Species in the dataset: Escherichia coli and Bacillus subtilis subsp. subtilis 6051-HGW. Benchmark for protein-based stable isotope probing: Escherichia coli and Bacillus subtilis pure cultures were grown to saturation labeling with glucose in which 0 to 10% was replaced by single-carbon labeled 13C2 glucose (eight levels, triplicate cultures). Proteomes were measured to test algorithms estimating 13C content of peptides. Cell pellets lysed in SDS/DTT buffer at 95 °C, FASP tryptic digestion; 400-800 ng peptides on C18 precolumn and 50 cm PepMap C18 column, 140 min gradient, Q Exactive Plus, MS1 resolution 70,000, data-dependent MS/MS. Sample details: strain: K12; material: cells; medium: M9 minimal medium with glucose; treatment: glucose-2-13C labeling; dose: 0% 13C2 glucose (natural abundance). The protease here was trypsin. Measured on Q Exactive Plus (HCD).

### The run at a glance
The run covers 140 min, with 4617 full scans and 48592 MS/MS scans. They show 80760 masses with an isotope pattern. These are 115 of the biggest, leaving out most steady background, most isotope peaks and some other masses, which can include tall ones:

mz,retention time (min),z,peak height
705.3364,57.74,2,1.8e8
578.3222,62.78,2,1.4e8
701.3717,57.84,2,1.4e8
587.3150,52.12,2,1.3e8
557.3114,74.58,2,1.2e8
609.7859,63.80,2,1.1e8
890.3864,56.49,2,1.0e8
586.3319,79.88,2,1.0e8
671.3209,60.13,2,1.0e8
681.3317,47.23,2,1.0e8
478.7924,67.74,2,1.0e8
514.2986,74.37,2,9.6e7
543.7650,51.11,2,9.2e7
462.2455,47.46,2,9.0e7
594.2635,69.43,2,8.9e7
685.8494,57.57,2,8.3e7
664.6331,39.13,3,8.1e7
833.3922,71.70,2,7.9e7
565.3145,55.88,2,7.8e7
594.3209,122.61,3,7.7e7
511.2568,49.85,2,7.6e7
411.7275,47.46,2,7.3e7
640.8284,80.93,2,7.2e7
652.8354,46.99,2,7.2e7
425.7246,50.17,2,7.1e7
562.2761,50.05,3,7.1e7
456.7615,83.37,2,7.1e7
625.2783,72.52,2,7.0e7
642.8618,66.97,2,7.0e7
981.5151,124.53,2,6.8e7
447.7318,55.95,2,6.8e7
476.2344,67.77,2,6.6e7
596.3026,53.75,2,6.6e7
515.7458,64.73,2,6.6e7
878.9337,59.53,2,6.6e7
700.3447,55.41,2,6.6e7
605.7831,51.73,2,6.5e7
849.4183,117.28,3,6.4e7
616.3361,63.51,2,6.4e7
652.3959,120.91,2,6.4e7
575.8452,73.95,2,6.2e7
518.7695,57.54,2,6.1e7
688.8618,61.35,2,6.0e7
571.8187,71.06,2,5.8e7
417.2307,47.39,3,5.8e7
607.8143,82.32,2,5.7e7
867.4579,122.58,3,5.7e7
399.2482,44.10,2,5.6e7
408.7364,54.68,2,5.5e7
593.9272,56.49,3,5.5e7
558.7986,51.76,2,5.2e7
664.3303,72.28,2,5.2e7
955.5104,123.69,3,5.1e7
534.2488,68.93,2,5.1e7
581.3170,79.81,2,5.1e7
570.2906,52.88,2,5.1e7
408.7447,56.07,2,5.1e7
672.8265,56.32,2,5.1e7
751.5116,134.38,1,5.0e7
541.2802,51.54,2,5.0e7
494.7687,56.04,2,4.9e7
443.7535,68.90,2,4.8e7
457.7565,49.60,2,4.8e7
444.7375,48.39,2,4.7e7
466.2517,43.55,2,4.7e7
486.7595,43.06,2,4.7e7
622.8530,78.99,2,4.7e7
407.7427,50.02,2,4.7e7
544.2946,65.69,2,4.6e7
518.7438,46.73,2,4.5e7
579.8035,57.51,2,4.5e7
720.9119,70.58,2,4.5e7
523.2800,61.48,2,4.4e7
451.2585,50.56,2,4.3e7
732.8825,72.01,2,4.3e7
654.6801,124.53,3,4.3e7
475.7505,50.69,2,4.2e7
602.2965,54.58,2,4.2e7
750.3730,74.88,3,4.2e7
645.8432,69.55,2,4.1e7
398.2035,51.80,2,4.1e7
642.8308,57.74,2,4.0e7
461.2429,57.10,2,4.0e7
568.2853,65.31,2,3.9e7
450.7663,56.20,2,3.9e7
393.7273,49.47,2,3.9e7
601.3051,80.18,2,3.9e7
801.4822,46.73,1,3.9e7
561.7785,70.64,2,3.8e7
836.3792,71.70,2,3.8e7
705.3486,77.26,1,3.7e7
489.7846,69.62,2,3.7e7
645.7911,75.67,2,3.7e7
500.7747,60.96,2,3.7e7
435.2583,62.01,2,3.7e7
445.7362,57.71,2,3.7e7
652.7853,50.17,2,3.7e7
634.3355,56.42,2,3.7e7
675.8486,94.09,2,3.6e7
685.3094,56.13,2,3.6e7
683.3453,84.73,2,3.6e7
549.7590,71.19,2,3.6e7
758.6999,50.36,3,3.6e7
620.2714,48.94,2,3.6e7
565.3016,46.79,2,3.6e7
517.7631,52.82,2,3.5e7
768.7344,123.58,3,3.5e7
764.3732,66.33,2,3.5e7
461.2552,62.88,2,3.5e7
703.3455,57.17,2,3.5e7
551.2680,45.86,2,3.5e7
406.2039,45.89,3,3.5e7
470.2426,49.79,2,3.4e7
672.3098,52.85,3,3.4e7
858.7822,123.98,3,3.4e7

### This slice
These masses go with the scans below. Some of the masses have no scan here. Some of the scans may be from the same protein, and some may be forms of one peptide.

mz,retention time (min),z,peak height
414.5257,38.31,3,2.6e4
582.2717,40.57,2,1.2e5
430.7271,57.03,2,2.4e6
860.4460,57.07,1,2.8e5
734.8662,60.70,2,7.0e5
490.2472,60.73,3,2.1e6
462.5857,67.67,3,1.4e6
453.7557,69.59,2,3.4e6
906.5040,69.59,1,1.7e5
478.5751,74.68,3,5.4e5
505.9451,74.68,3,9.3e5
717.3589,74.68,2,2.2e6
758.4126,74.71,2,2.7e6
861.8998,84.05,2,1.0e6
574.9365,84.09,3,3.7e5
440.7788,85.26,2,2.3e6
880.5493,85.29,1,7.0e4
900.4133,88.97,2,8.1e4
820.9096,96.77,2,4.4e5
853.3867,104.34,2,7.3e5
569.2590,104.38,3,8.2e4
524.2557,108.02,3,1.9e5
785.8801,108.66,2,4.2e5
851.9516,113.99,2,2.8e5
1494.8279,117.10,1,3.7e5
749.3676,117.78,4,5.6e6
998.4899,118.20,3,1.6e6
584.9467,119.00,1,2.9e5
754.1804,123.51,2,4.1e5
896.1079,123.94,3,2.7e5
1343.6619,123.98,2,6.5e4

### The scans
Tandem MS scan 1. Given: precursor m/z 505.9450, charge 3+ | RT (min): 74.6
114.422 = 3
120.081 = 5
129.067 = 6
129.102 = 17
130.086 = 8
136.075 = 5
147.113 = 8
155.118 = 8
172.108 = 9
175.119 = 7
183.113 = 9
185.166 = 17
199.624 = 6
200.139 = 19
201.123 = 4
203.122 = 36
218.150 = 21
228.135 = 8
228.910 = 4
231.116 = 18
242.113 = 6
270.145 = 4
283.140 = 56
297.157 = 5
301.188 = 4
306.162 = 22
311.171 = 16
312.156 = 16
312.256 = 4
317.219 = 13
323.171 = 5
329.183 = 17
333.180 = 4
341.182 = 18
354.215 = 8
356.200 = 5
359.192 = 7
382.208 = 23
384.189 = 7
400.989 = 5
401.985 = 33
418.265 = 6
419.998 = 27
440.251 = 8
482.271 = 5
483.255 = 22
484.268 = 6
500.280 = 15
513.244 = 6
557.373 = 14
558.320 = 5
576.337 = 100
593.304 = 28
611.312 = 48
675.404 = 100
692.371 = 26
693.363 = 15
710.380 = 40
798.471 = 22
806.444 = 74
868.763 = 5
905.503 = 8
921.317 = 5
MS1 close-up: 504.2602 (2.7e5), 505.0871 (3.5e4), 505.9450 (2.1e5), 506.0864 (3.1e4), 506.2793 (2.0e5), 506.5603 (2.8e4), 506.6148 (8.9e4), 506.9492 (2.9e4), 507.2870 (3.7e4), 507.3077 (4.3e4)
Fragment ions: y1 +K (147.113), y2 +A (218.150), y3 +V (317.219), y4 +T (418.265), y6 +AS (576.337), y7 +V (675.404), y8 +M (806.444), y9 +V (905.503), b2 +QV (228.135), b3 +T (329.183), b5 +PG (483.255), b6 +Q (611.312), b7 +V (710.380), y1-18 (129.102), y1-17 (130.086), y2-17 (201.123), y6-18 (558.320), b3-18 (311.171), b3-17 (312.156), b6-18 (593.304), b7-18 (692.371), b7-17 (693.363), a2 (200.139), a3 (301.188), int. VM-28 (203.122), int. VM (231.116), int. PGQ (283.140), int. VAST (359.192), int. PGQV (382.208), int. TPGQ (384.189)
Best match: QVTPGQVMVASTVAK [0.99]
Source protein: Enterobactin synthase component F (entF, P11454)

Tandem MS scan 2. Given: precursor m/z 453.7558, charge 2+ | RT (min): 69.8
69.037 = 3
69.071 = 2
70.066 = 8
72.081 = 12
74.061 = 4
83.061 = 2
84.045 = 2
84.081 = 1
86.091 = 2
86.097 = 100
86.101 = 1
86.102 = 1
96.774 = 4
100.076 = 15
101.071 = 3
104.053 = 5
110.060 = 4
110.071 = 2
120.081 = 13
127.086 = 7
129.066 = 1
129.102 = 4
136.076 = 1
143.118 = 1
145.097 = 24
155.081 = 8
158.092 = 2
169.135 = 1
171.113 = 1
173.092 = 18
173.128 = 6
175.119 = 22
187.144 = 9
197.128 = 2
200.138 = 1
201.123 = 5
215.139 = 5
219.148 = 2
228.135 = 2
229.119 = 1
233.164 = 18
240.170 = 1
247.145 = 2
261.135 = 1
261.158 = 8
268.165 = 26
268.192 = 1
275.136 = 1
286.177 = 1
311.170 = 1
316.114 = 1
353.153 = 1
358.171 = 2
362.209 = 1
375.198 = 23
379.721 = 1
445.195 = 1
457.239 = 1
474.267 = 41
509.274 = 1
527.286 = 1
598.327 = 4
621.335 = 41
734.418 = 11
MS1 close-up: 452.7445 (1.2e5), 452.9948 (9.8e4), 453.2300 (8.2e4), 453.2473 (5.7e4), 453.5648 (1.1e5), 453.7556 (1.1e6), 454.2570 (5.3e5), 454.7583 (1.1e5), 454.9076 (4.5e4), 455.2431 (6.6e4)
Fragment ions: y1 +R (175.119), y3 +AE (375.198), y4 +V (474.267), y5 +F (621.335), y5^2+ (311.170), y6 +L (734.418), b2 +AT (173.092), b3 +L (286.177), y1-17 (158.092), y3-17 (358.171), y4-17 (457.239), b2-18 (155.081), b3-18 (268.165), a2 (145.097), int. VA-28 (143.118), int. VA (171.113), int. TL-28 (187.144), int. TL-18 (197.128), int. TL (215.139), int. FV-28 (219.148), int. LF-28 (233.164), int. FV (247.145), int. LF (261.158), int. TLF (362.209), Imm-V (72.081), Imm-T (74.061), Imm-E-18 (84.045), Imm-L/I (86.097), Imm-F (120.081)
Best match: ATLFVAER [0.99]
Source protein: Enterobactin synthase component F (entF, P11454)

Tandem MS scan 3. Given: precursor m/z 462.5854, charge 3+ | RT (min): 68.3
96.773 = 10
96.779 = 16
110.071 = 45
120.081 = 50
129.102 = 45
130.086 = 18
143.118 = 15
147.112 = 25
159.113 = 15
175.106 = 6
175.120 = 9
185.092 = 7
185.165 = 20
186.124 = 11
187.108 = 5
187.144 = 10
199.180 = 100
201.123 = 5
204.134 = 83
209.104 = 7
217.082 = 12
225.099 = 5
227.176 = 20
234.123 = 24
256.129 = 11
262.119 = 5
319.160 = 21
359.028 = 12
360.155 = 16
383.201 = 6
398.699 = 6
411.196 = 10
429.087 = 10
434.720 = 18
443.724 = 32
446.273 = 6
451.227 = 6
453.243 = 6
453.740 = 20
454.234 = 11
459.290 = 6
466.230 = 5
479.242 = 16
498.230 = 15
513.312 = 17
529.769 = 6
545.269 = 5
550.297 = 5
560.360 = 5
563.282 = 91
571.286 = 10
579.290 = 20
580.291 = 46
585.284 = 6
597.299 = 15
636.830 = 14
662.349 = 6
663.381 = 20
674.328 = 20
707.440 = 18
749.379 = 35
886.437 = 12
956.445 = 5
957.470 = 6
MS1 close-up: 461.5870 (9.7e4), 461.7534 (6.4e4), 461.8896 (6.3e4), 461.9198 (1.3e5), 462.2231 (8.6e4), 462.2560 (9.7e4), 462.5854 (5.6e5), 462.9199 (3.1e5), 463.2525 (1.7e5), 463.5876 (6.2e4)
Fragment ions: y1 +K (147.112), y2 +G (204.134), y3 +D (319.160), y4 +F (466.230), y5 +P (563.282), y6 +V (662.349), y7 +S (749.379), y8 +H (886.437), y8^2+ (443.724), y9 +A (957.470), y9^2+ (479.242), y10^2+ +T (529.769), y11^2+ +T (580.291), y12^2+ +L (636.830), b2 +LL (227.176), y1-18 (129.102), y1-17 (130.086), y2-18 (186.124), y2-17 (187.108), y5-18 (545.269), y8-18^2+ (434.720), y11-18^2+ (571.286), a2 (199.180), int. AH (209.104), int. HS (225.099), int. PFD (360.155), int. TTAH (411.196), Imm-H (110.071), Imm-F (120.081)
Best match: LLTTAHSVPFDGK [0.99]
Source protein: Enterobactin synthase component F (entF, P11454)

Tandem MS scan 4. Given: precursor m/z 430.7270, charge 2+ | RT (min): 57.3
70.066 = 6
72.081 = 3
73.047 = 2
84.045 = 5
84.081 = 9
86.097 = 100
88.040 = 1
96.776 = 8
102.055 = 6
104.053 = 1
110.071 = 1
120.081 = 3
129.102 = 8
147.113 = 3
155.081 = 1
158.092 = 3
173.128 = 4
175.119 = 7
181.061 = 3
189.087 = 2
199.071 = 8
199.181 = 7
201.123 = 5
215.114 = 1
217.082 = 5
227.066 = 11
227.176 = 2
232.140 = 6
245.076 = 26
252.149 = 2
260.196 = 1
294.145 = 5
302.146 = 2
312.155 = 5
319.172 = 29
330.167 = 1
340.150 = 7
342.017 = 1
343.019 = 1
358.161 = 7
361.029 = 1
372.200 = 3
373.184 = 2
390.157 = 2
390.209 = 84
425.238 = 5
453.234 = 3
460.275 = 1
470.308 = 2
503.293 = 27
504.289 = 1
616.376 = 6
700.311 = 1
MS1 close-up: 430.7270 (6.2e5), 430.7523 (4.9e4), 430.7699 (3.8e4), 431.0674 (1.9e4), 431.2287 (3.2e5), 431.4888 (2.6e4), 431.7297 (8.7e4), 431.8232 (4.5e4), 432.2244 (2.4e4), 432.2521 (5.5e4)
Fragment ions: y1 +R (175.119), y2 +G (232.140), y3 +S (319.172), y4 +A (390.209), y5 +L (503.293), y5^2+ (252.149), y6 +L (616.376), b2 +ED (245.076), b3 +L (358.161), y1-17 (158.092), y2-17 (215.114), y3-17 (302.146), y4-18 (372.200), y4-17 (373.184), b2-18 (227.066), b3-18 (340.150), b4-18 (453.234), a1 (102.055), a2 (217.082), a3 (330.167), int. LL-28 (199.181), int. LL (227.176), Imm-E-18 (84.045), Imm-L/I (86.097), Imm-D (88.040)
Best match: EDLLASGR [0.99]
Source protein: 3-hydroxydecanoyl-[acyl-carrier-protein] dehydratase (fabA, P0A6Q4)

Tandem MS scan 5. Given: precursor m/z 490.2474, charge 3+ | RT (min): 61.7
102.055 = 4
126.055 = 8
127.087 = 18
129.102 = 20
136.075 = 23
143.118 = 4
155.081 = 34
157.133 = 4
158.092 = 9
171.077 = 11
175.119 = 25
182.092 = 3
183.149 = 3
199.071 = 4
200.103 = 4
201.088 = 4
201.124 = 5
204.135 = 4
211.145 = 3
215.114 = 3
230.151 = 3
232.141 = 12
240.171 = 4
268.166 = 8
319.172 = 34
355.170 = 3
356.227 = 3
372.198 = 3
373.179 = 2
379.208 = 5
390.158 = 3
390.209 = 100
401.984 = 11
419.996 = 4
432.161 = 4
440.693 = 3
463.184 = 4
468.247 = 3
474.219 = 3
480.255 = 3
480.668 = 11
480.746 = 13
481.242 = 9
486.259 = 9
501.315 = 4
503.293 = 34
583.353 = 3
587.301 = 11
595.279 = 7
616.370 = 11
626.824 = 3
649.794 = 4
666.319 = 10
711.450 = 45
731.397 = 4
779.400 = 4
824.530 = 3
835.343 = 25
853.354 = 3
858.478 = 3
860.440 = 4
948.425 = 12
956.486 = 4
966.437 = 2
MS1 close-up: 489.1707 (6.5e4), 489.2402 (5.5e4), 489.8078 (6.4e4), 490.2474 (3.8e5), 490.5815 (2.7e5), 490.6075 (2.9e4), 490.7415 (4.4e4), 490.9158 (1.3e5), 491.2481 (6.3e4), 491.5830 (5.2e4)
Relative to scan 4, the neutral mass is about 608.28 Da heavier. Recurring here: that scan's y1, y2, y3, y4, y5 and y6. Moved by the same mass: that scan's b2 to 853.354 (b7 here), b3 to 966.437 (b8 here).
Fragment ions: y1 +R (175.119), y2 +G (232.141), y3 +S (319.172), y4 +A (390.209), y5 +L (503.293), y6 +L (616.370), y7 +D (731.397), y8 +E (860.440), y11^2+ +YTK (626.824), b7 (853.354), b8 +L (966.437), y1-17 (158.092), y2-17 (215.114), y4-18 (372.198), y4-17 (373.179), y5-17 (486.259), b2-18 (199.071), b4-18 (463.184), b7-18 (835.343), b8-18 (948.425), a1 (102.055), int. TK (230.151), int. TKED (474.219), Imm-Y (136.075)
Best match: ESYTKEDLLASGR [0.99]
Source protein: 3-hydroxydecanoyl-[acyl-carrier-protein] dehydratase (fabA, P0A6Q4)

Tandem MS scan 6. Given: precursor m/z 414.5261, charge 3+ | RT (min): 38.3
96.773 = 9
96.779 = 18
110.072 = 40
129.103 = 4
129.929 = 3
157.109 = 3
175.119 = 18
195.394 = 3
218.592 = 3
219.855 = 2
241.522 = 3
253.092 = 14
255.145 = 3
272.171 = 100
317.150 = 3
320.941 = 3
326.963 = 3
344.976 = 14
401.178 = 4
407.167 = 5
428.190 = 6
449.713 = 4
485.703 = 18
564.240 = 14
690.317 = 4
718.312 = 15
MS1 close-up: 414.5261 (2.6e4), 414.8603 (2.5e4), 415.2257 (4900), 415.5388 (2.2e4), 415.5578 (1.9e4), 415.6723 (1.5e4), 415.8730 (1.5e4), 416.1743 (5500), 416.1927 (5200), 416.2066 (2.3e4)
Fragment ions: y1 +R (175.119), y2 +P (272.171), b7^2+ (428.190), b8^2+ +D (485.703), y1-18 (157.109), y2-17 (255.145)
Best match: YMETMKADPR [0.90]
Source protein: tRNA uridine(34) hydroxylase (trhO, O31457, Bacillus subtilis)

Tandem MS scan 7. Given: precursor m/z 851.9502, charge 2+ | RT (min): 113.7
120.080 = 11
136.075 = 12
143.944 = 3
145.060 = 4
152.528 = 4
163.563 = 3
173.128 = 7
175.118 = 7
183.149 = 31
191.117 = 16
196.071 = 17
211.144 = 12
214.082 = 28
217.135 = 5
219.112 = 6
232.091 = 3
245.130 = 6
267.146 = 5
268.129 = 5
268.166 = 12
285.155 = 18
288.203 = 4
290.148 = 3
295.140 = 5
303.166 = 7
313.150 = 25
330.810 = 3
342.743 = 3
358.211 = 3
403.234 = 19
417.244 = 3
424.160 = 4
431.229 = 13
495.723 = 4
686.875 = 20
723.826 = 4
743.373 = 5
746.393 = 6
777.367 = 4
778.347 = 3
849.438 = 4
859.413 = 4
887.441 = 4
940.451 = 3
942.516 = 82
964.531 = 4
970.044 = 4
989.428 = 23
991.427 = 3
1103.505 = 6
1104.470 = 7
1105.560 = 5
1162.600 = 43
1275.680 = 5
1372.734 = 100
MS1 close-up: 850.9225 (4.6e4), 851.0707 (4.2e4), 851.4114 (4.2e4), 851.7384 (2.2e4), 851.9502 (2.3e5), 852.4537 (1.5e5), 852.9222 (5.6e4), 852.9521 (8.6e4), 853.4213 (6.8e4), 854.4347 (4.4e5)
Fragment ions: y1 +R (175.118), y2 +L (288.203), y6 (746.393), y8 +PV (942.516), y9 +Y (1105.560), y10 +G (1162.600), y11 +I (1275.680), y12 +P (1372.734), y12^2+ (686.875), b2 +GS (145.060), b3 +S (232.091), b3-18 (214.082), b4-18 (313.150), b8-18 (743.373), int. PI-28 (183.149), int. PI (211.144), int. PIG (268.166), int. PIGY (431.229), Imm-Y (136.075)
Best match: GSSVPIGYPVWNTGLR [0.99]
Source protein: Enterobactin synthase component F (entF, P11454)

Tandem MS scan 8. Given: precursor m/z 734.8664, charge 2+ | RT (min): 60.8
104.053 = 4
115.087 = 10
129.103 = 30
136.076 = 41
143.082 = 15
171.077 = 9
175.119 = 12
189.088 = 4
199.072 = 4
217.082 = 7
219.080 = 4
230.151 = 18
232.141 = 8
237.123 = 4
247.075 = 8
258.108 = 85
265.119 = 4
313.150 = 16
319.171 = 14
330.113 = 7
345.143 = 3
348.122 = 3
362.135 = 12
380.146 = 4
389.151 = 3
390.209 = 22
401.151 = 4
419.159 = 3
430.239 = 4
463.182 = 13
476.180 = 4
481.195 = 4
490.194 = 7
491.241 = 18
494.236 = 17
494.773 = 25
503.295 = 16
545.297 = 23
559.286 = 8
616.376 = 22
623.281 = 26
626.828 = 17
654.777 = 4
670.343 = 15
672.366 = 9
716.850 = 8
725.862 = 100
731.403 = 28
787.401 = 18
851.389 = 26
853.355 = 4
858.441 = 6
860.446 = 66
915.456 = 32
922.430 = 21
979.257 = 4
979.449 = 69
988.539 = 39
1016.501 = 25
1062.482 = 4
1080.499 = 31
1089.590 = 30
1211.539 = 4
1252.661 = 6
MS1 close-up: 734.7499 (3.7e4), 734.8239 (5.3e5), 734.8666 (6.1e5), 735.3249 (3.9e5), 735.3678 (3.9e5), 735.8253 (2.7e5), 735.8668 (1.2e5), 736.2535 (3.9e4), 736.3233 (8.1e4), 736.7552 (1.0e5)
The same neutral mass as scan 5, in a different charge state. Shared peaks include that scan's y2, y3, y4, y5, y6, y7, y8 and y11^2+.
Fragment ions: y1 +R (175.119), y2 +G (232.141), y3 +S (319.171), y4 +A (390.209), y5 +L (503.295), y6 +L (616.376), y7 +D (731.403), y8 +E (860.446), y9 +K (988.539), y9^2+ (494.773), y10 +T (1089.590), y10^2+ (545.297), y11 +Y (1252.661), y11^2+ (626.828), y12^2+ +S (670.343), b2 +ES (217.082), b3 +Y (380.146), b4 +T (481.195), b7 +KED (853.355), b2-18 (199.072), b3-18 (362.135), b4-18 (463.182), a2 (189.088), precursor-18^2+ (725.862), int. TK (230.151), int. YT-28 (237.123), int. YT (265.119), Imm-Y (136.076)
Best match: ESYTKEDLLASGR [0.99]
Source protein: 3-hydroxydecanoyl-[acyl-carrier-protein] dehydratase (fabA, P0A6Q4)
Likely co-fragmented peptide: AADMTGADIEAM(+15.99)TR (2+, m/z 734.82): b2 (143.082), b3 (258.108), b4 (389.151), b5 (490.194), y4 (494.236), y5 (623.281), y7 (851.389), y8 (922.430), y9 (979.449), y10 (1080.499), y11 (1211.539)

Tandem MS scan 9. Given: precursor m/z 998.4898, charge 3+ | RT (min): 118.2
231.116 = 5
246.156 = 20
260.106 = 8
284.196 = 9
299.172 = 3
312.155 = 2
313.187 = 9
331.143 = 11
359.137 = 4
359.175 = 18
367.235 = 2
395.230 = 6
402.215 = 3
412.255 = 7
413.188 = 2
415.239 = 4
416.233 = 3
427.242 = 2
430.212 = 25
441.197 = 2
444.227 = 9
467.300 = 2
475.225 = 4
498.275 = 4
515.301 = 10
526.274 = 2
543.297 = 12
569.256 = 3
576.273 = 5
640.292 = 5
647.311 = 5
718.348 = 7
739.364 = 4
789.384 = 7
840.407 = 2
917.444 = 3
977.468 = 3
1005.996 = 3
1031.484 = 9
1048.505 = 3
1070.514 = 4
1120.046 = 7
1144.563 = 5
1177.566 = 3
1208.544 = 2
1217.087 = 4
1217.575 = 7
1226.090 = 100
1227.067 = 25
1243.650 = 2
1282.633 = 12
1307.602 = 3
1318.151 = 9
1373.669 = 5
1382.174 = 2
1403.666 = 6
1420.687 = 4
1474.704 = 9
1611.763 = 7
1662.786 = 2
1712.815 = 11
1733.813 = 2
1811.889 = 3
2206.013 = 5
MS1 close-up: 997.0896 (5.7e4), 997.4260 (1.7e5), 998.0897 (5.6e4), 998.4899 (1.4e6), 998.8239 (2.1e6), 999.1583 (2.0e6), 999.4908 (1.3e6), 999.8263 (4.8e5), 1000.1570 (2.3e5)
Fragment ions: y2 +AR (246.156), y5 +GGD (475.225), y6 +T (576.273), y7 +A (647.311), y8 +A (718.348), y9 +A (789.384), y10 +Q (917.444), y11 +N (1031.484), y12 +I (1144.563), y13 +V (1243.650), y14 +C(+57.02) (1403.666), y15 +A (1474.704), y16 +H (1611.763), y17 +T (1712.815), y18 +V (1811.889), y20^2+ +QA (1005.996), y21^2+ +E (1070.514), y22^2+ +V (1120.046), y23^2+ +D (1177.566), y24^2+ +P (1226.090), y25^2+ +L (1282.633), y26^2+ +A (1318.151), y27^2+ +Q (1382.174), b2 +VM (231.116), b3 +Q (359.175), b4 +A (430.212), b5 +L (543.297), y24-18^2+ (1217.087), y24-17^2+ (1217.575), y27-17^2+ (1373.669), b4-17 (413.188), b5-17 (526.274), b16-17 (1733.813), a4 (402.215), a5 (515.301), int. MQ (260.106), int. QAV (299.172), int. PDV (312.155), int. QAL (313.187), int. MQA (331.143), int. PDVE (441.197), int. MQAL (444.227), int. PDVEQ (569.256), int. PDVEQA (640.292)
Best match: VMQALPDVEQAVTHAC(+57.02)VINQAAATGGDAR [0.99]
Source protein: Enterobactin synthase component F (entF, P11454)

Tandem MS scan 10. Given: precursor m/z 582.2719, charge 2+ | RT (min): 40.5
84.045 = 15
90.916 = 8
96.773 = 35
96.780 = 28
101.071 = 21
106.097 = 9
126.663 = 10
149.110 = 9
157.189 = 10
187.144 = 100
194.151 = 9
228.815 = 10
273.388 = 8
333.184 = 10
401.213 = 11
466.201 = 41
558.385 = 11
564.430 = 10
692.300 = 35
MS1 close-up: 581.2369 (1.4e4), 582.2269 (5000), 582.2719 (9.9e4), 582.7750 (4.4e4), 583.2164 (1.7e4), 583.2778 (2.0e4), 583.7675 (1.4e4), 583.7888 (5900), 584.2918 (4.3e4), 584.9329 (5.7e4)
Fragment ions: y3 +PER (401.213), y6 +GM(+15.99)S (692.300), y8-18^2+ (466.201), a2 (187.144), Imm-E-18 (84.045), Imm-Q (101.071)
Best match: TLQEGM(+15.99)SPER [0.60]; something unlisted [0.40]
Source protein: Enterobactin synthase component F (entF, P11454), if the peptide is right

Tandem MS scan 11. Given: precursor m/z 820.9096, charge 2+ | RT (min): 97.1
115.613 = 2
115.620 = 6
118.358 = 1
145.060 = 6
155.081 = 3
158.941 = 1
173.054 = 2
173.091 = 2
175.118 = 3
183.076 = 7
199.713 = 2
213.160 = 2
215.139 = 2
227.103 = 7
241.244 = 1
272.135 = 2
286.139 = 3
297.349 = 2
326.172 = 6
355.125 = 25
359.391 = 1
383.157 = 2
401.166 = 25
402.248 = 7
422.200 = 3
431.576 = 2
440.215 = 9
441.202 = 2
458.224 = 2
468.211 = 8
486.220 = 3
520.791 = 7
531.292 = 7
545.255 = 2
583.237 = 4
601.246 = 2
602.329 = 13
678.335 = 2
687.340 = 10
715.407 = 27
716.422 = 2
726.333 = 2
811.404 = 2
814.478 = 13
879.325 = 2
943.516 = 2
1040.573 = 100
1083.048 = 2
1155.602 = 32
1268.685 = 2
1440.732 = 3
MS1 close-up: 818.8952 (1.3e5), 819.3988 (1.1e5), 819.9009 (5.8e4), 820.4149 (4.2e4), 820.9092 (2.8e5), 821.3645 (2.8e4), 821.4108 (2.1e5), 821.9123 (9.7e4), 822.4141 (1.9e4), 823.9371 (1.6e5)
Fragment ions: y1 +R (175.118), y3 +IN (402.248), y4 +E (531.292), y5 +A (602.329), y6 +L (715.407), y7 +V (814.478), y8 +E (943.516), y9 +P (1040.573), y9^2+ (520.791), y10 +D (1155.602), y11 +L (1268.685), y13 +N(+0.98)G (1440.732), b5 (486.220), b6 +D (601.246), y2-17 (272.135), b2-18 (183.076), b4-18 (355.125), b5-18 (468.211), b6-18 (583.237), a2 (173.091), a5 (458.224), int. N(+0.98)G-28 (145.060), int. N(+0.98)G (173.054), int. VL (213.160), int. PE (227.103), int. N(+0.98)GL (286.139), int. LDP (326.172), int. N(+0.98)GLD (401.166)
Best match: EAN(+0.98)GLDPEVLAEINR [0.98]
Source protein: Enterobactin synthase component F (entF, P11454)

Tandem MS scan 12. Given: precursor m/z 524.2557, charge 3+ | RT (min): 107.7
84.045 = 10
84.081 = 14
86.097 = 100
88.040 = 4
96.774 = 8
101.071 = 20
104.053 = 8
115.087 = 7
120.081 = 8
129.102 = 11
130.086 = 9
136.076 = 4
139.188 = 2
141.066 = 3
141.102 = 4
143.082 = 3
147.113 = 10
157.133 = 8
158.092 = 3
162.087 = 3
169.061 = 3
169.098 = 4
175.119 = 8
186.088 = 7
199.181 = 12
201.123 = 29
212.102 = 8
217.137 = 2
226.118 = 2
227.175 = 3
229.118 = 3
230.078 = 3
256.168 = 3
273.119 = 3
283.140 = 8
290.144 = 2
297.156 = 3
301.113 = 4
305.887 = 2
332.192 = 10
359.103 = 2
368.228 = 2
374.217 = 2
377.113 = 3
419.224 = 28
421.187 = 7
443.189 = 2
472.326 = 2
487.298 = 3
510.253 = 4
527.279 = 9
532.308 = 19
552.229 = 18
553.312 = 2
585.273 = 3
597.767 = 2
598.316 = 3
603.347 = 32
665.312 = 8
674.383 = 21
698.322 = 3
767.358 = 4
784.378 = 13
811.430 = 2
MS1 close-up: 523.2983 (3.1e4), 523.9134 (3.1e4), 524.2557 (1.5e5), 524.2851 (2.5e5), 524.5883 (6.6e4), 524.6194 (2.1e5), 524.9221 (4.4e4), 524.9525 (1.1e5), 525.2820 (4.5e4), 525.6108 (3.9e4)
Fragment ions: y1 +R (175.119), y2 +D (290.144), y3 +M (421.187), y4 +M (552.229), y5 +L (665.312), b3 +GPQ (283.140), y1-17 (158.092), y2-17 (273.119), Imm-Q-17 (84.045), Imm-L/I (86.097), Imm-D (88.040), Imm-Q (101.071), Imm-M (104.053)
Best match: GPQLPAPNMLMMDR [0.90]
Source protein: 3-hydroxydecanoyl-[acyl-carrier-protein] dehydratase (fabA, P0A6Q4)

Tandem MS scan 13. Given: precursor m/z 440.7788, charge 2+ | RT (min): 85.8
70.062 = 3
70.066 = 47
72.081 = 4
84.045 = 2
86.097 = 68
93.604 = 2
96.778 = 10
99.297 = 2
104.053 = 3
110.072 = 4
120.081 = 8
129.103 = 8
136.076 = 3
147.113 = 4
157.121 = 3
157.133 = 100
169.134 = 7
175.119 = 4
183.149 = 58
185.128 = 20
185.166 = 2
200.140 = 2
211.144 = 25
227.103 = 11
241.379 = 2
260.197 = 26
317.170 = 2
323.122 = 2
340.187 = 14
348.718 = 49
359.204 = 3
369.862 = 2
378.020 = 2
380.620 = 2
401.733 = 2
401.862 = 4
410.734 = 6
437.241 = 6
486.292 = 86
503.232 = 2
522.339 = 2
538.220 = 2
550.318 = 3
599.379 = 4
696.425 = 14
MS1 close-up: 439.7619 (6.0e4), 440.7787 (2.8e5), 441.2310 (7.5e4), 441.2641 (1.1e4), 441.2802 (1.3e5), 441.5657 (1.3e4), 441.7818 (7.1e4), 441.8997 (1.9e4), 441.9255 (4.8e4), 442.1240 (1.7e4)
Fragment ions: y1 +K (147.113), y2 +L (260.197), y4 +PE (486.292), y5 +L (599.379), y6 +P (696.425), y6^2+ (348.718), b2 +AL (185.128), y1-18 (129.103), a2 (157.133), int. LP-28 (183.149), int. LP (211.144), int. PE (227.103), int. LPE (340.187), int. PLPE (437.241), Imm-P (70.066), Imm-E-18 (84.045), Imm-L/I (86.097)
Best match: ALPLPELK [0.98]
Source protein: Enterobactin synthase component F (entF, P11454)

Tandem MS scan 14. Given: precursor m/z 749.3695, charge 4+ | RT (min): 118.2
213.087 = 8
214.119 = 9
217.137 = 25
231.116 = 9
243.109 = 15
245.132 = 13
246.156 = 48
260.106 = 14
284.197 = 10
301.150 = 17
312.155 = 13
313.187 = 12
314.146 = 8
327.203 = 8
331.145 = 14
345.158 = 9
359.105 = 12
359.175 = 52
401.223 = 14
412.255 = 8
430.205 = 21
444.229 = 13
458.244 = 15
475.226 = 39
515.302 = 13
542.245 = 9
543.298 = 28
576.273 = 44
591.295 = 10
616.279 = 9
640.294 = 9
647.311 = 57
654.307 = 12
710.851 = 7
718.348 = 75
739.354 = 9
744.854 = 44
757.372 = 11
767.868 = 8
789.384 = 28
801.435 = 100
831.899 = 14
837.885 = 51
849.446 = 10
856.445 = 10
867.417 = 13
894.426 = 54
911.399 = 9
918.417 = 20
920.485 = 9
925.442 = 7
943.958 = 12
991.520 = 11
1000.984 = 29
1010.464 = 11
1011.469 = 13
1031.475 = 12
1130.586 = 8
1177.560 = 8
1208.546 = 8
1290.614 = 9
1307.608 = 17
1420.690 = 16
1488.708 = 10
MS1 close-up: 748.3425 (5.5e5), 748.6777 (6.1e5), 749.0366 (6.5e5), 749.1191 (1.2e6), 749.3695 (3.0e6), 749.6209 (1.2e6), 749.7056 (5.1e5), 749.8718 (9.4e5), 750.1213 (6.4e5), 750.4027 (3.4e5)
Fragment ions: y2 +AR (246.156), y5 +GGD (475.226), y6 +T (576.273), y7 +A (647.311), y8 +A (718.348), y9 +A (789.384), y23^2+ (1177.560), b2 +VM (231.116), b3 +Q (359.175), b5 +AL (543.298), b17^2+ (925.442), a5 (515.302), int. AAA (214.119), int. AATG (301.150), int. PDV (312.155), int. QAL (313.187), int. NQA (314.146), int. VIN (327.203), int. MQA (331.145), int. MQAL (444.229), int. PDVEQA (640.294)
Best match: VMQALPDVEQAVTHAC(+57.02)VINQAAATGGDAR via the M+1 peak [0.90]
Source protein: Enterobactin synthase component F (entF, P11454)

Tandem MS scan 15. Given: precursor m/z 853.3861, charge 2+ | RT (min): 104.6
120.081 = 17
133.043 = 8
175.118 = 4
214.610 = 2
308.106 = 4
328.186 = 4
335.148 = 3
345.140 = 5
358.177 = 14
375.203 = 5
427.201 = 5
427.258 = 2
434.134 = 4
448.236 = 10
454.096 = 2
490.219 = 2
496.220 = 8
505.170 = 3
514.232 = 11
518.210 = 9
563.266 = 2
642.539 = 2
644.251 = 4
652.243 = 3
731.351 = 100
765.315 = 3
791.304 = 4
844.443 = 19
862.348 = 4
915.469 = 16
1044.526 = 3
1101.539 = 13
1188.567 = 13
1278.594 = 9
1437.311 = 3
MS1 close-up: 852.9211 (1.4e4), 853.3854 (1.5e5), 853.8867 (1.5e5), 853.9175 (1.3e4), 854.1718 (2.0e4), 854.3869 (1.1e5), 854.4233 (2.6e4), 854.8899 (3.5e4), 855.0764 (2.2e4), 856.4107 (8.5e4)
Fragment ions: y1 +R (175.118), y2 +C(+57.02) (335.148), y3 +L (448.236), y4 +D (563.266), y6 +PA (731.351), y7 +L (844.443), y8 +A (915.469), y9 +E (1044.526), y10 +G (1101.539), y11 +S (1188.567), b3 +(-17.03)-QVF (358.177), b4 +C(+57.02) (518.210), b7 +SGE (791.304), b8 +A (862.348), b6-18 (644.251), int. FC(+57.02) (308.106), int. SGEA (345.140), int. C(+57.02)SGE (434.134), Imm-F (120.081), Imm-C(cam) (133.043)
Best match: (-17.03)-QVFC(+57.02)SGEALPADLC(+57.02)R [0.99]
Source protein: Enterobactin synthase component F (entF, P11454)

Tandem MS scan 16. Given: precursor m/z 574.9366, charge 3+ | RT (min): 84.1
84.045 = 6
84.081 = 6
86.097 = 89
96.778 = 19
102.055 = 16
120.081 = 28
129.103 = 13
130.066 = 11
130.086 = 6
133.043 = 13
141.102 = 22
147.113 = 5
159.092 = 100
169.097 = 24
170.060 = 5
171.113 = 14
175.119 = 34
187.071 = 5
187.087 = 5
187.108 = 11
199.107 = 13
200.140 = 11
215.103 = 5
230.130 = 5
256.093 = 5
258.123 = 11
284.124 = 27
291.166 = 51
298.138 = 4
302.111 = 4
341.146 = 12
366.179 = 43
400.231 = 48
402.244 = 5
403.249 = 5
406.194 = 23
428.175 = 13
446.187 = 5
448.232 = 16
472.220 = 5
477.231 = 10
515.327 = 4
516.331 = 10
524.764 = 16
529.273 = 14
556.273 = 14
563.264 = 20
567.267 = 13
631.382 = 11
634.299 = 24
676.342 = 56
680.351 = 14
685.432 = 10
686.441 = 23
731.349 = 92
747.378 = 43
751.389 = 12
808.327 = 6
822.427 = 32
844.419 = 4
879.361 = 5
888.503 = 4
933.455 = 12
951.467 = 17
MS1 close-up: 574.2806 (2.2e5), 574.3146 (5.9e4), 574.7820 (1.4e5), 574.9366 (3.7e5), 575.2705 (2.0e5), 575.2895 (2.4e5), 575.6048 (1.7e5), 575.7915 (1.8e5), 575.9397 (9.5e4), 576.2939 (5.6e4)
Compared with scan 15, the neutral mass is about 17.03 Da heavier. Recurring here: that scan's y1, y3, y4 and y6. Moved by the same mass: that scan's b7 to 808.327, b8 to 879.361.
Fragment ions: y1 +R (175.119), y3 +LC(+57.02) (448.232), y4 +D (563.264), y5 +A (634.299), y6 +P (731.349), y6^2+ (366.179), y7 +L (844.419), b7 (808.327), b8 +A (879.361), a2 (200.140), int. PAD (284.124), Imm-E-18 (84.045), Imm-L/I (86.097), Imm-E (102.055), Imm-F (120.081), Imm-C(cam) (133.043)
Best match: QVFC(+57.02)SGEALPADLC(+57.02)R [0.99]
Source protein: Enterobactin synthase component F (entF, P11454)
Likely co-fragmented peptide: VDWAFEPQR (2+, m/z 574.28): b2 (215.103), y3 (400.231), b4 (472.220), y4 (529.273), y5 (676.342), y6 (747.378), y7 (933.455)

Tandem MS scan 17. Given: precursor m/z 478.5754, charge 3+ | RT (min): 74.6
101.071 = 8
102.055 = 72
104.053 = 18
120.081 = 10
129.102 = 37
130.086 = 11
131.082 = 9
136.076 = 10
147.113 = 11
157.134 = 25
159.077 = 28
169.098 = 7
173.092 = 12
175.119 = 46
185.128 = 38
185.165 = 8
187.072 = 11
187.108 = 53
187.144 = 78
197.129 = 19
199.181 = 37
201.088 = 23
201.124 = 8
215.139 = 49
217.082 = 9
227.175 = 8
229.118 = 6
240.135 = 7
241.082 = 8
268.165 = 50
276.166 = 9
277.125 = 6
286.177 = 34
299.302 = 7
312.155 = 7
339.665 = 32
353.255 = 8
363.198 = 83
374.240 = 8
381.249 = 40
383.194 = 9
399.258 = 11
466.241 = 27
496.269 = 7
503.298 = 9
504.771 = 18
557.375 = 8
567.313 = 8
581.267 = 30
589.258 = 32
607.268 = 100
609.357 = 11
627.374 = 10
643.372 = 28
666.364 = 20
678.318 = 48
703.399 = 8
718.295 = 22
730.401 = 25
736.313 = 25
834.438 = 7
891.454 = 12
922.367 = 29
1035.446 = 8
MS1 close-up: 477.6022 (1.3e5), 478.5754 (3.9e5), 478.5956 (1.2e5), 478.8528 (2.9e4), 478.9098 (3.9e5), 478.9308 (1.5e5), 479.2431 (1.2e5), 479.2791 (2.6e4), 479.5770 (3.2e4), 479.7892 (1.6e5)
Fragment ions: y1 +R (175.119), y2 +T (276.166), y3 +S (363.198), y5 +ED (607.268), y6 +E (736.313), y8 +DA (922.367), y9 +I (1035.446), b2 +LA (185.128), b3 +T (286.177), b4 +I (399.258), b6 +ID (627.374), y5-18 (589.258), y6-18 (718.295), b3-18 (268.165), b4-18 (381.249), b6-18 (609.357), a2 (157.134), Imm-E (102.055)
Best match: LATIIDAEEDSTR [0.99]
Source protein: Enterobactin synthase component F (entF, P11454)

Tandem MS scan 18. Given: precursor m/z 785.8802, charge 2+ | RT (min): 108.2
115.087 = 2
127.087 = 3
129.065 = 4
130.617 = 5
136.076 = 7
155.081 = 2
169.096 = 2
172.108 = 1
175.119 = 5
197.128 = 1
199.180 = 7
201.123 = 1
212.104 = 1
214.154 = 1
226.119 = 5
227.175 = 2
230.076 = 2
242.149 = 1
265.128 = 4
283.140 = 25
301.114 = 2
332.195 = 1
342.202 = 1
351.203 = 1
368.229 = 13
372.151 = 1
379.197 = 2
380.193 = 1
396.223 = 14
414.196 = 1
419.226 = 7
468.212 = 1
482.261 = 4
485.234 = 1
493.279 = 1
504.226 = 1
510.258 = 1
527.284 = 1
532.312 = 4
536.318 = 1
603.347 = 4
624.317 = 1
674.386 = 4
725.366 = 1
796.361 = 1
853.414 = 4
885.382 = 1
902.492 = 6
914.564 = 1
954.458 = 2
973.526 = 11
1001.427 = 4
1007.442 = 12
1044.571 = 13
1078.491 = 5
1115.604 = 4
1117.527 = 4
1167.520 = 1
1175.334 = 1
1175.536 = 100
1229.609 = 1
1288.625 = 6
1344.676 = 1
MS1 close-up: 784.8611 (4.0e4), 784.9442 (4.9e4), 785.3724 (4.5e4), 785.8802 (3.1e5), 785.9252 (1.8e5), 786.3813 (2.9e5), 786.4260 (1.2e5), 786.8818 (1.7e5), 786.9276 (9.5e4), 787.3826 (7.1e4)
Fragment ions: y1 +R (175.119), y8 (1007.442), y8^2+ (504.226), y9 +A (1078.491), y10 +P (1175.536), y11 +L (1288.625), b2 +GP (155.081), b3 +Q (283.140), b4 +L (396.223), b5 +P (493.279), b3-18 (265.128), b4-17 (379.197), a2 (127.087), a4 (368.229), int. PA (169.096), int. PN (212.104), int. QL-28 (214.154), int. PQ (226.119), int. QL (242.149), int. PAPN (380.193), int. PAPNML (624.317)
Best match: GPQLPAPNMLMMDR [0.99]
Source protein: 3-hydroxydecanoyl-[acyl-carrier-protein] dehydratase (fabA, P0A6Q4)

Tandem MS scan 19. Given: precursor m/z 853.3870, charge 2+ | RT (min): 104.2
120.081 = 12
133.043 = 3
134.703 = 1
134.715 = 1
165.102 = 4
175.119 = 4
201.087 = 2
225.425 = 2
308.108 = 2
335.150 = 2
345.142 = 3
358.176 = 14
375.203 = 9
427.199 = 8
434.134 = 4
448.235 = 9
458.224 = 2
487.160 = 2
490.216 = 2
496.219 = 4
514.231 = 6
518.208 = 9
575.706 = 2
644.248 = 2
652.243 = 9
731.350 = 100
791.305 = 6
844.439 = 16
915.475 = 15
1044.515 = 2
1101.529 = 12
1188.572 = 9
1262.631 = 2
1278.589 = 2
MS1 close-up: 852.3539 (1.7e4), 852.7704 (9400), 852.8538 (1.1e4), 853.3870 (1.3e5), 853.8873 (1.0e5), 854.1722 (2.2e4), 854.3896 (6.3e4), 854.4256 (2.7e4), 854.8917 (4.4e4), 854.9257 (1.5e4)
The same precursor as scan 15 and at about the same time. Shared peaks include scan 15's y2, y3, y6, y7, y8, y9, y10 and y11.
Fragment ions: y1 +R (175.119), y2 +C(+57.02) (335.150), y3 +L (448.235), y6 +PAD (731.350), y7 +L (844.439), y8 +A (915.475), y9 +E (1044.515), y10 +G (1101.529), y11 +S (1188.572), b3 +(-17.03)-QVF (358.176), b4 +C(+57.02) (518.208), b7 +SGE (791.305), b6-18 (644.248), a4 (490.216), int. EA (201.087), int. FC(+57.02) (308.108), int. SGEA (345.142), int. C(+57.02)SGE (434.134), Imm-F (120.081), Imm-C(cam) (133.043)
Best match: (-17.03)-QVFC(+57.02)SGEALPADLC(+57.02)R [0.99]
Source protein: Enterobactin synthase component F (entF, P11454)

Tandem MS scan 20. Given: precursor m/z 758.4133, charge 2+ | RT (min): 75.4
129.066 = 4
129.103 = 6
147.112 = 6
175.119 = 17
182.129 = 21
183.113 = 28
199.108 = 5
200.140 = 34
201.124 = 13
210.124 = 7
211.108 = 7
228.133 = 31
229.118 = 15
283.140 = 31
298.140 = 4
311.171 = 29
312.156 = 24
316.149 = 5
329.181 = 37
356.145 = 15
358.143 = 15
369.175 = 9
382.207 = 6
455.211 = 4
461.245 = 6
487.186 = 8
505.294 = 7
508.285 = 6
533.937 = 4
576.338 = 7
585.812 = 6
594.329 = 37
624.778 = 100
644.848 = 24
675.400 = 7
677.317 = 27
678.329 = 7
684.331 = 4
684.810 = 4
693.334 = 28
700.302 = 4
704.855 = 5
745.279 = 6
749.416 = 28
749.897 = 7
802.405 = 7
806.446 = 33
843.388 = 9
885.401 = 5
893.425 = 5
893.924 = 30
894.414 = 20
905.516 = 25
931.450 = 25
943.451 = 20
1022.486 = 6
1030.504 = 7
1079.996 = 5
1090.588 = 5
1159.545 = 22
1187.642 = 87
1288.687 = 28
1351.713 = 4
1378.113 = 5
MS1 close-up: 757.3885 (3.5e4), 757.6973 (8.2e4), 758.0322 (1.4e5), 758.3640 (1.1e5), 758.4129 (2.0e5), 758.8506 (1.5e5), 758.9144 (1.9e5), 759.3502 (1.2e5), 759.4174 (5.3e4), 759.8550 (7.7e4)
The same neutral mass as scan 1, in a different charge state. The peaks in common include scan 1's b2, b3, y1, y6, y7, y8 and y9.
Fragment ions: y1 +K (147.112), y5 (505.294), y6 +A (576.338), y7 +V (675.400), y8 +M (806.446), y9 +V (905.516), y11 +GQ (1090.588), y12 +P (1187.642), y12^2+ (594.329), y13 +T (1288.687), y13^2+ (644.848), b2 +QV (228.133), b3 +T (329.181), y1-18 (129.103), y2-17 (201.124), y10-18^2+ (508.285), y12-17^2+ (585.812), b2-18 (210.124), b2-17 (211.108), b3-18 (311.171), b3-17 (312.156), b14-18 (1351.713), a2 (200.140), precursor-17^2+ (749.897), int. TP (199.108), int. PGQ (283.140), int. PGQV (382.207)
Best match: QVTPGQVMVASTVAK [0.99]
Source protein: Enterobactin synthase component F (entF, P11454)
Likely co-fragmented peptide: MPEEVEELEQQR (2+, m/z 758.85): y1 (175.119), b3 (358.143), b4 (487.186), y6 (802.405), y7 (931.450)

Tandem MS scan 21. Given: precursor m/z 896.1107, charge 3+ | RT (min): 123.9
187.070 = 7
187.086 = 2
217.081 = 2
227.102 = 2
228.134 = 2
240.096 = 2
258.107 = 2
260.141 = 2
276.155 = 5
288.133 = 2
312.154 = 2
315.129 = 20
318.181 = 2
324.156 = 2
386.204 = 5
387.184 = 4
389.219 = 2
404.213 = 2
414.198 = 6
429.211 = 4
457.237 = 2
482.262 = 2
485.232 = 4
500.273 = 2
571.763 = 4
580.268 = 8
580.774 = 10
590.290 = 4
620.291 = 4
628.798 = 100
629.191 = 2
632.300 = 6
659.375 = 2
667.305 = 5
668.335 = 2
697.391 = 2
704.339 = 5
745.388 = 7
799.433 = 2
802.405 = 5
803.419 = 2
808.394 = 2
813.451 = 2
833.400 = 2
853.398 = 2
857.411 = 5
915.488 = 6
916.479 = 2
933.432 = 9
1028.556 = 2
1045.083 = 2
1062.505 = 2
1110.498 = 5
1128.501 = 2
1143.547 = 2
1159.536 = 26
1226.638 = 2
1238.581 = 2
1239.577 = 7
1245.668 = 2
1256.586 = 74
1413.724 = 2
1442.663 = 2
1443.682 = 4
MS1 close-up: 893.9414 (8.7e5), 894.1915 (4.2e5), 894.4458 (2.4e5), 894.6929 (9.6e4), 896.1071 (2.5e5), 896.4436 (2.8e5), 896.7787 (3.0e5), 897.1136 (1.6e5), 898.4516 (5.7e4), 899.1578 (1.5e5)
Fragment ions: y2 +EK (276.155), y3 +Q (404.213), y4 +W (590.290), y5 +N (704.339), y7 +TQ (933.432), y9 +PE (1159.536), y9^2+ (580.268), y10 +P (1256.586), y10^2+ (628.798), y11 +W (1442.663), b2 +GE (187.070), b3 +Q (315.129), b4 +V (414.198), b5 +A (485.232), b6 +F (632.300), b7 +L (745.388), b8 +G (802.405), b9 +L (915.488), y3-18 (386.204), y3-17 (387.184), y9-17^2+ (571.763), y10-18 (1238.581), y10-17 (1239.577), y10-17^2+ (620.291), b12-18 (1226.638), a5 (457.237), int. DT (217.081), int. PE (227.102), int. QV (228.134), int. EQ-18 (240.096), int. EQ (258.107), int. TW-28 (260.141), int. TW (288.133), int. VAF (318.181), int. PPE (324.156), int. AFLG (389.219), int. PPETQN (667.305), y9^2+ 13C (580.774)
Best match: GEQVAFLGLLDTWPPETQNWQEK [0.99]
Source protein: Enterobactin synthase component F (entF, P11454)

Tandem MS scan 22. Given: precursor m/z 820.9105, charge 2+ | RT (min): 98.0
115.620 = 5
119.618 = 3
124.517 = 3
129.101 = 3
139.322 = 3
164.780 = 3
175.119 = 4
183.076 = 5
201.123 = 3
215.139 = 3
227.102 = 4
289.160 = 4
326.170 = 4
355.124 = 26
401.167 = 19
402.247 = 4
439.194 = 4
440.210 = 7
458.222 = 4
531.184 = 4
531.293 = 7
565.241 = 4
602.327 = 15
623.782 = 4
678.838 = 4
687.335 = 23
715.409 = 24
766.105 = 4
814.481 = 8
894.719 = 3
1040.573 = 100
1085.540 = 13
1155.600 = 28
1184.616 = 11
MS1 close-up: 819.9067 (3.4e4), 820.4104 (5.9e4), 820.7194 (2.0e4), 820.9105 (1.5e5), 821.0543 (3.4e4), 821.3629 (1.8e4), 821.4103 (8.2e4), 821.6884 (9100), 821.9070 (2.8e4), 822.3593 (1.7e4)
Same precursor as scan 11. Shared peaks include scan 11's y1, y3, y4, y5, y6, y7, y9 and y10.
Fragment ions: y1 +R (175.119), y2 +N (289.160), y3 +I (402.247), y4 +E (531.293), y5 +A (602.327), y6 +L (715.409), y7 +V (814.481), y9 +PE (1040.573), y10 +D (1155.600), b2-18 (183.076), b4-18 (355.124), int. PE (227.102), int. LDP (326.170), int. N(+0.98)GLD (401.167)
Best match: EAN(+0.98)GLDPEVLAEINR [0.90]
Source protein: Enterobactin synthase component F (entF, P11454)

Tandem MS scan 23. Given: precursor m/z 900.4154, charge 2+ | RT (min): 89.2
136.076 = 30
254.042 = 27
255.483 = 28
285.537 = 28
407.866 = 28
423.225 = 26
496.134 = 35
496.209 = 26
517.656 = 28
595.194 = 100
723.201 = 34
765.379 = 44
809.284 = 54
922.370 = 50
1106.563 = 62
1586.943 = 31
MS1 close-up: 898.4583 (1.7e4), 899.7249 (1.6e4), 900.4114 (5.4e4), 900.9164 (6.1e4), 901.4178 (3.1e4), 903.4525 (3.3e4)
Fragment ions: y3 +FEK (423.225), y7 (765.379), y10 +DII (1106.563), b5 (595.194), b7 +VD (809.284), b8 +I (922.370)
Best match: (-17.03)-QDC(+57.02)AHVDIISPGTFEK [0.90]
Source protein: Enterobactin synthase component F (entF, P11454)

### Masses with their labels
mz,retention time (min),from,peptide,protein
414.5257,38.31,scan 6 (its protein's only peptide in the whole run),YMETMKADPR,trhO (rests on one peptide)
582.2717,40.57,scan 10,TLQEGM(+15.99)SPER (uncertain),"entF, if the peptide is right"
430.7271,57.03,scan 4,EDLLASGR,fabA
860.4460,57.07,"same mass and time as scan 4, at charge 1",EDLLASGR,fabA
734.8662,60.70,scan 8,ESYTKEDLLASGR,fabA
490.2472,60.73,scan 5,ESYTKEDLLASGR,fabA
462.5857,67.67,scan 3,LLTTAHSVPFDGK,entF
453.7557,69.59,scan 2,ATLFVAER,entF
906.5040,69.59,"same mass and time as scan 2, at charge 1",ATLFVAER,entF
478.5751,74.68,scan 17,LATIIDAEEDSTR,entF
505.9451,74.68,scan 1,QVTPGQVMVASTVAK,entF
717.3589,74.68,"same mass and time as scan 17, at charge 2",LATIIDAEEDSTR,entF
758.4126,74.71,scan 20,QVTPGQVMVASTVAK,entF
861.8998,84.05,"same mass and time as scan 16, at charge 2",QVFC(+57.02)SGEALPADLC(+57.02)R,entF
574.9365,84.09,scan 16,QVFC(+57.02)SGEALPADLC(+57.02)R,entF
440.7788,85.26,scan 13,ALPLPELK,entF
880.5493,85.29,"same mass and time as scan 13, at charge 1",ALPLPELK,entF
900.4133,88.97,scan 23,(-17.03)-QDC(+57.02)AHVDIISPGTFEK,entF
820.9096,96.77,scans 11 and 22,EAN(+0.98)GLDPEVLAEINR,entF
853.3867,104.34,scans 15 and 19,(-17.03)-QVFC(+57.02)SGEALPADLC(+57.02)R,entF
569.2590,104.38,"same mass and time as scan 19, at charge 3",(-17.03)-QVFC(+57.02)SGEALPADLC(+57.02)R,entF
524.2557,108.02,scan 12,GPQLPAPNMLMMDR,fabA
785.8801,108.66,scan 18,GPQLPAPNMLMMDR,fabA
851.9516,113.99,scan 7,GSSVPIGYPVWNTGLR,entF
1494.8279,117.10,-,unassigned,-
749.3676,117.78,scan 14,VMQALPDVEQAVTHAC(+57.02)VINQAAATGGDAR via the M+1 peak,entF
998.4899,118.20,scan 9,VMQALPDVEQAVTHAC(+57.02)VINQAAATGGDAR,entF
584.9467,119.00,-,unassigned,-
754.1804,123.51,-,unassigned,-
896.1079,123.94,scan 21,GEQVAFLGLLDTWPPETQNWQEK,entF
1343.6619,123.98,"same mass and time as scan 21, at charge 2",GEQVAFLGLLDTWPPETQNWQEK,entF

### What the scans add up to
- Scans 1, 2, 3, 7, 9, 11, 13, 14, 15, 16, 17, 19, 20, 21, 22 and 23: 11 peptides of Enterobactin synthase component F (entF, P11454). These scans cover residues 718-732, 770-785, 875-903, 957-964, 1023-1050, 1155-1192, 1223-1243 and 1267-1282 of its 1293 residues. Scan 10 may belong here too.
- Scans 4, 5, 8, 12 and 18: 3 peptides of 3-hydroxydecanoyl-[acyl-carrier-protein] dehydratase (fabA, P0A6Q4). These scans cover residues 6-18 and 26-39 of its 172 residues.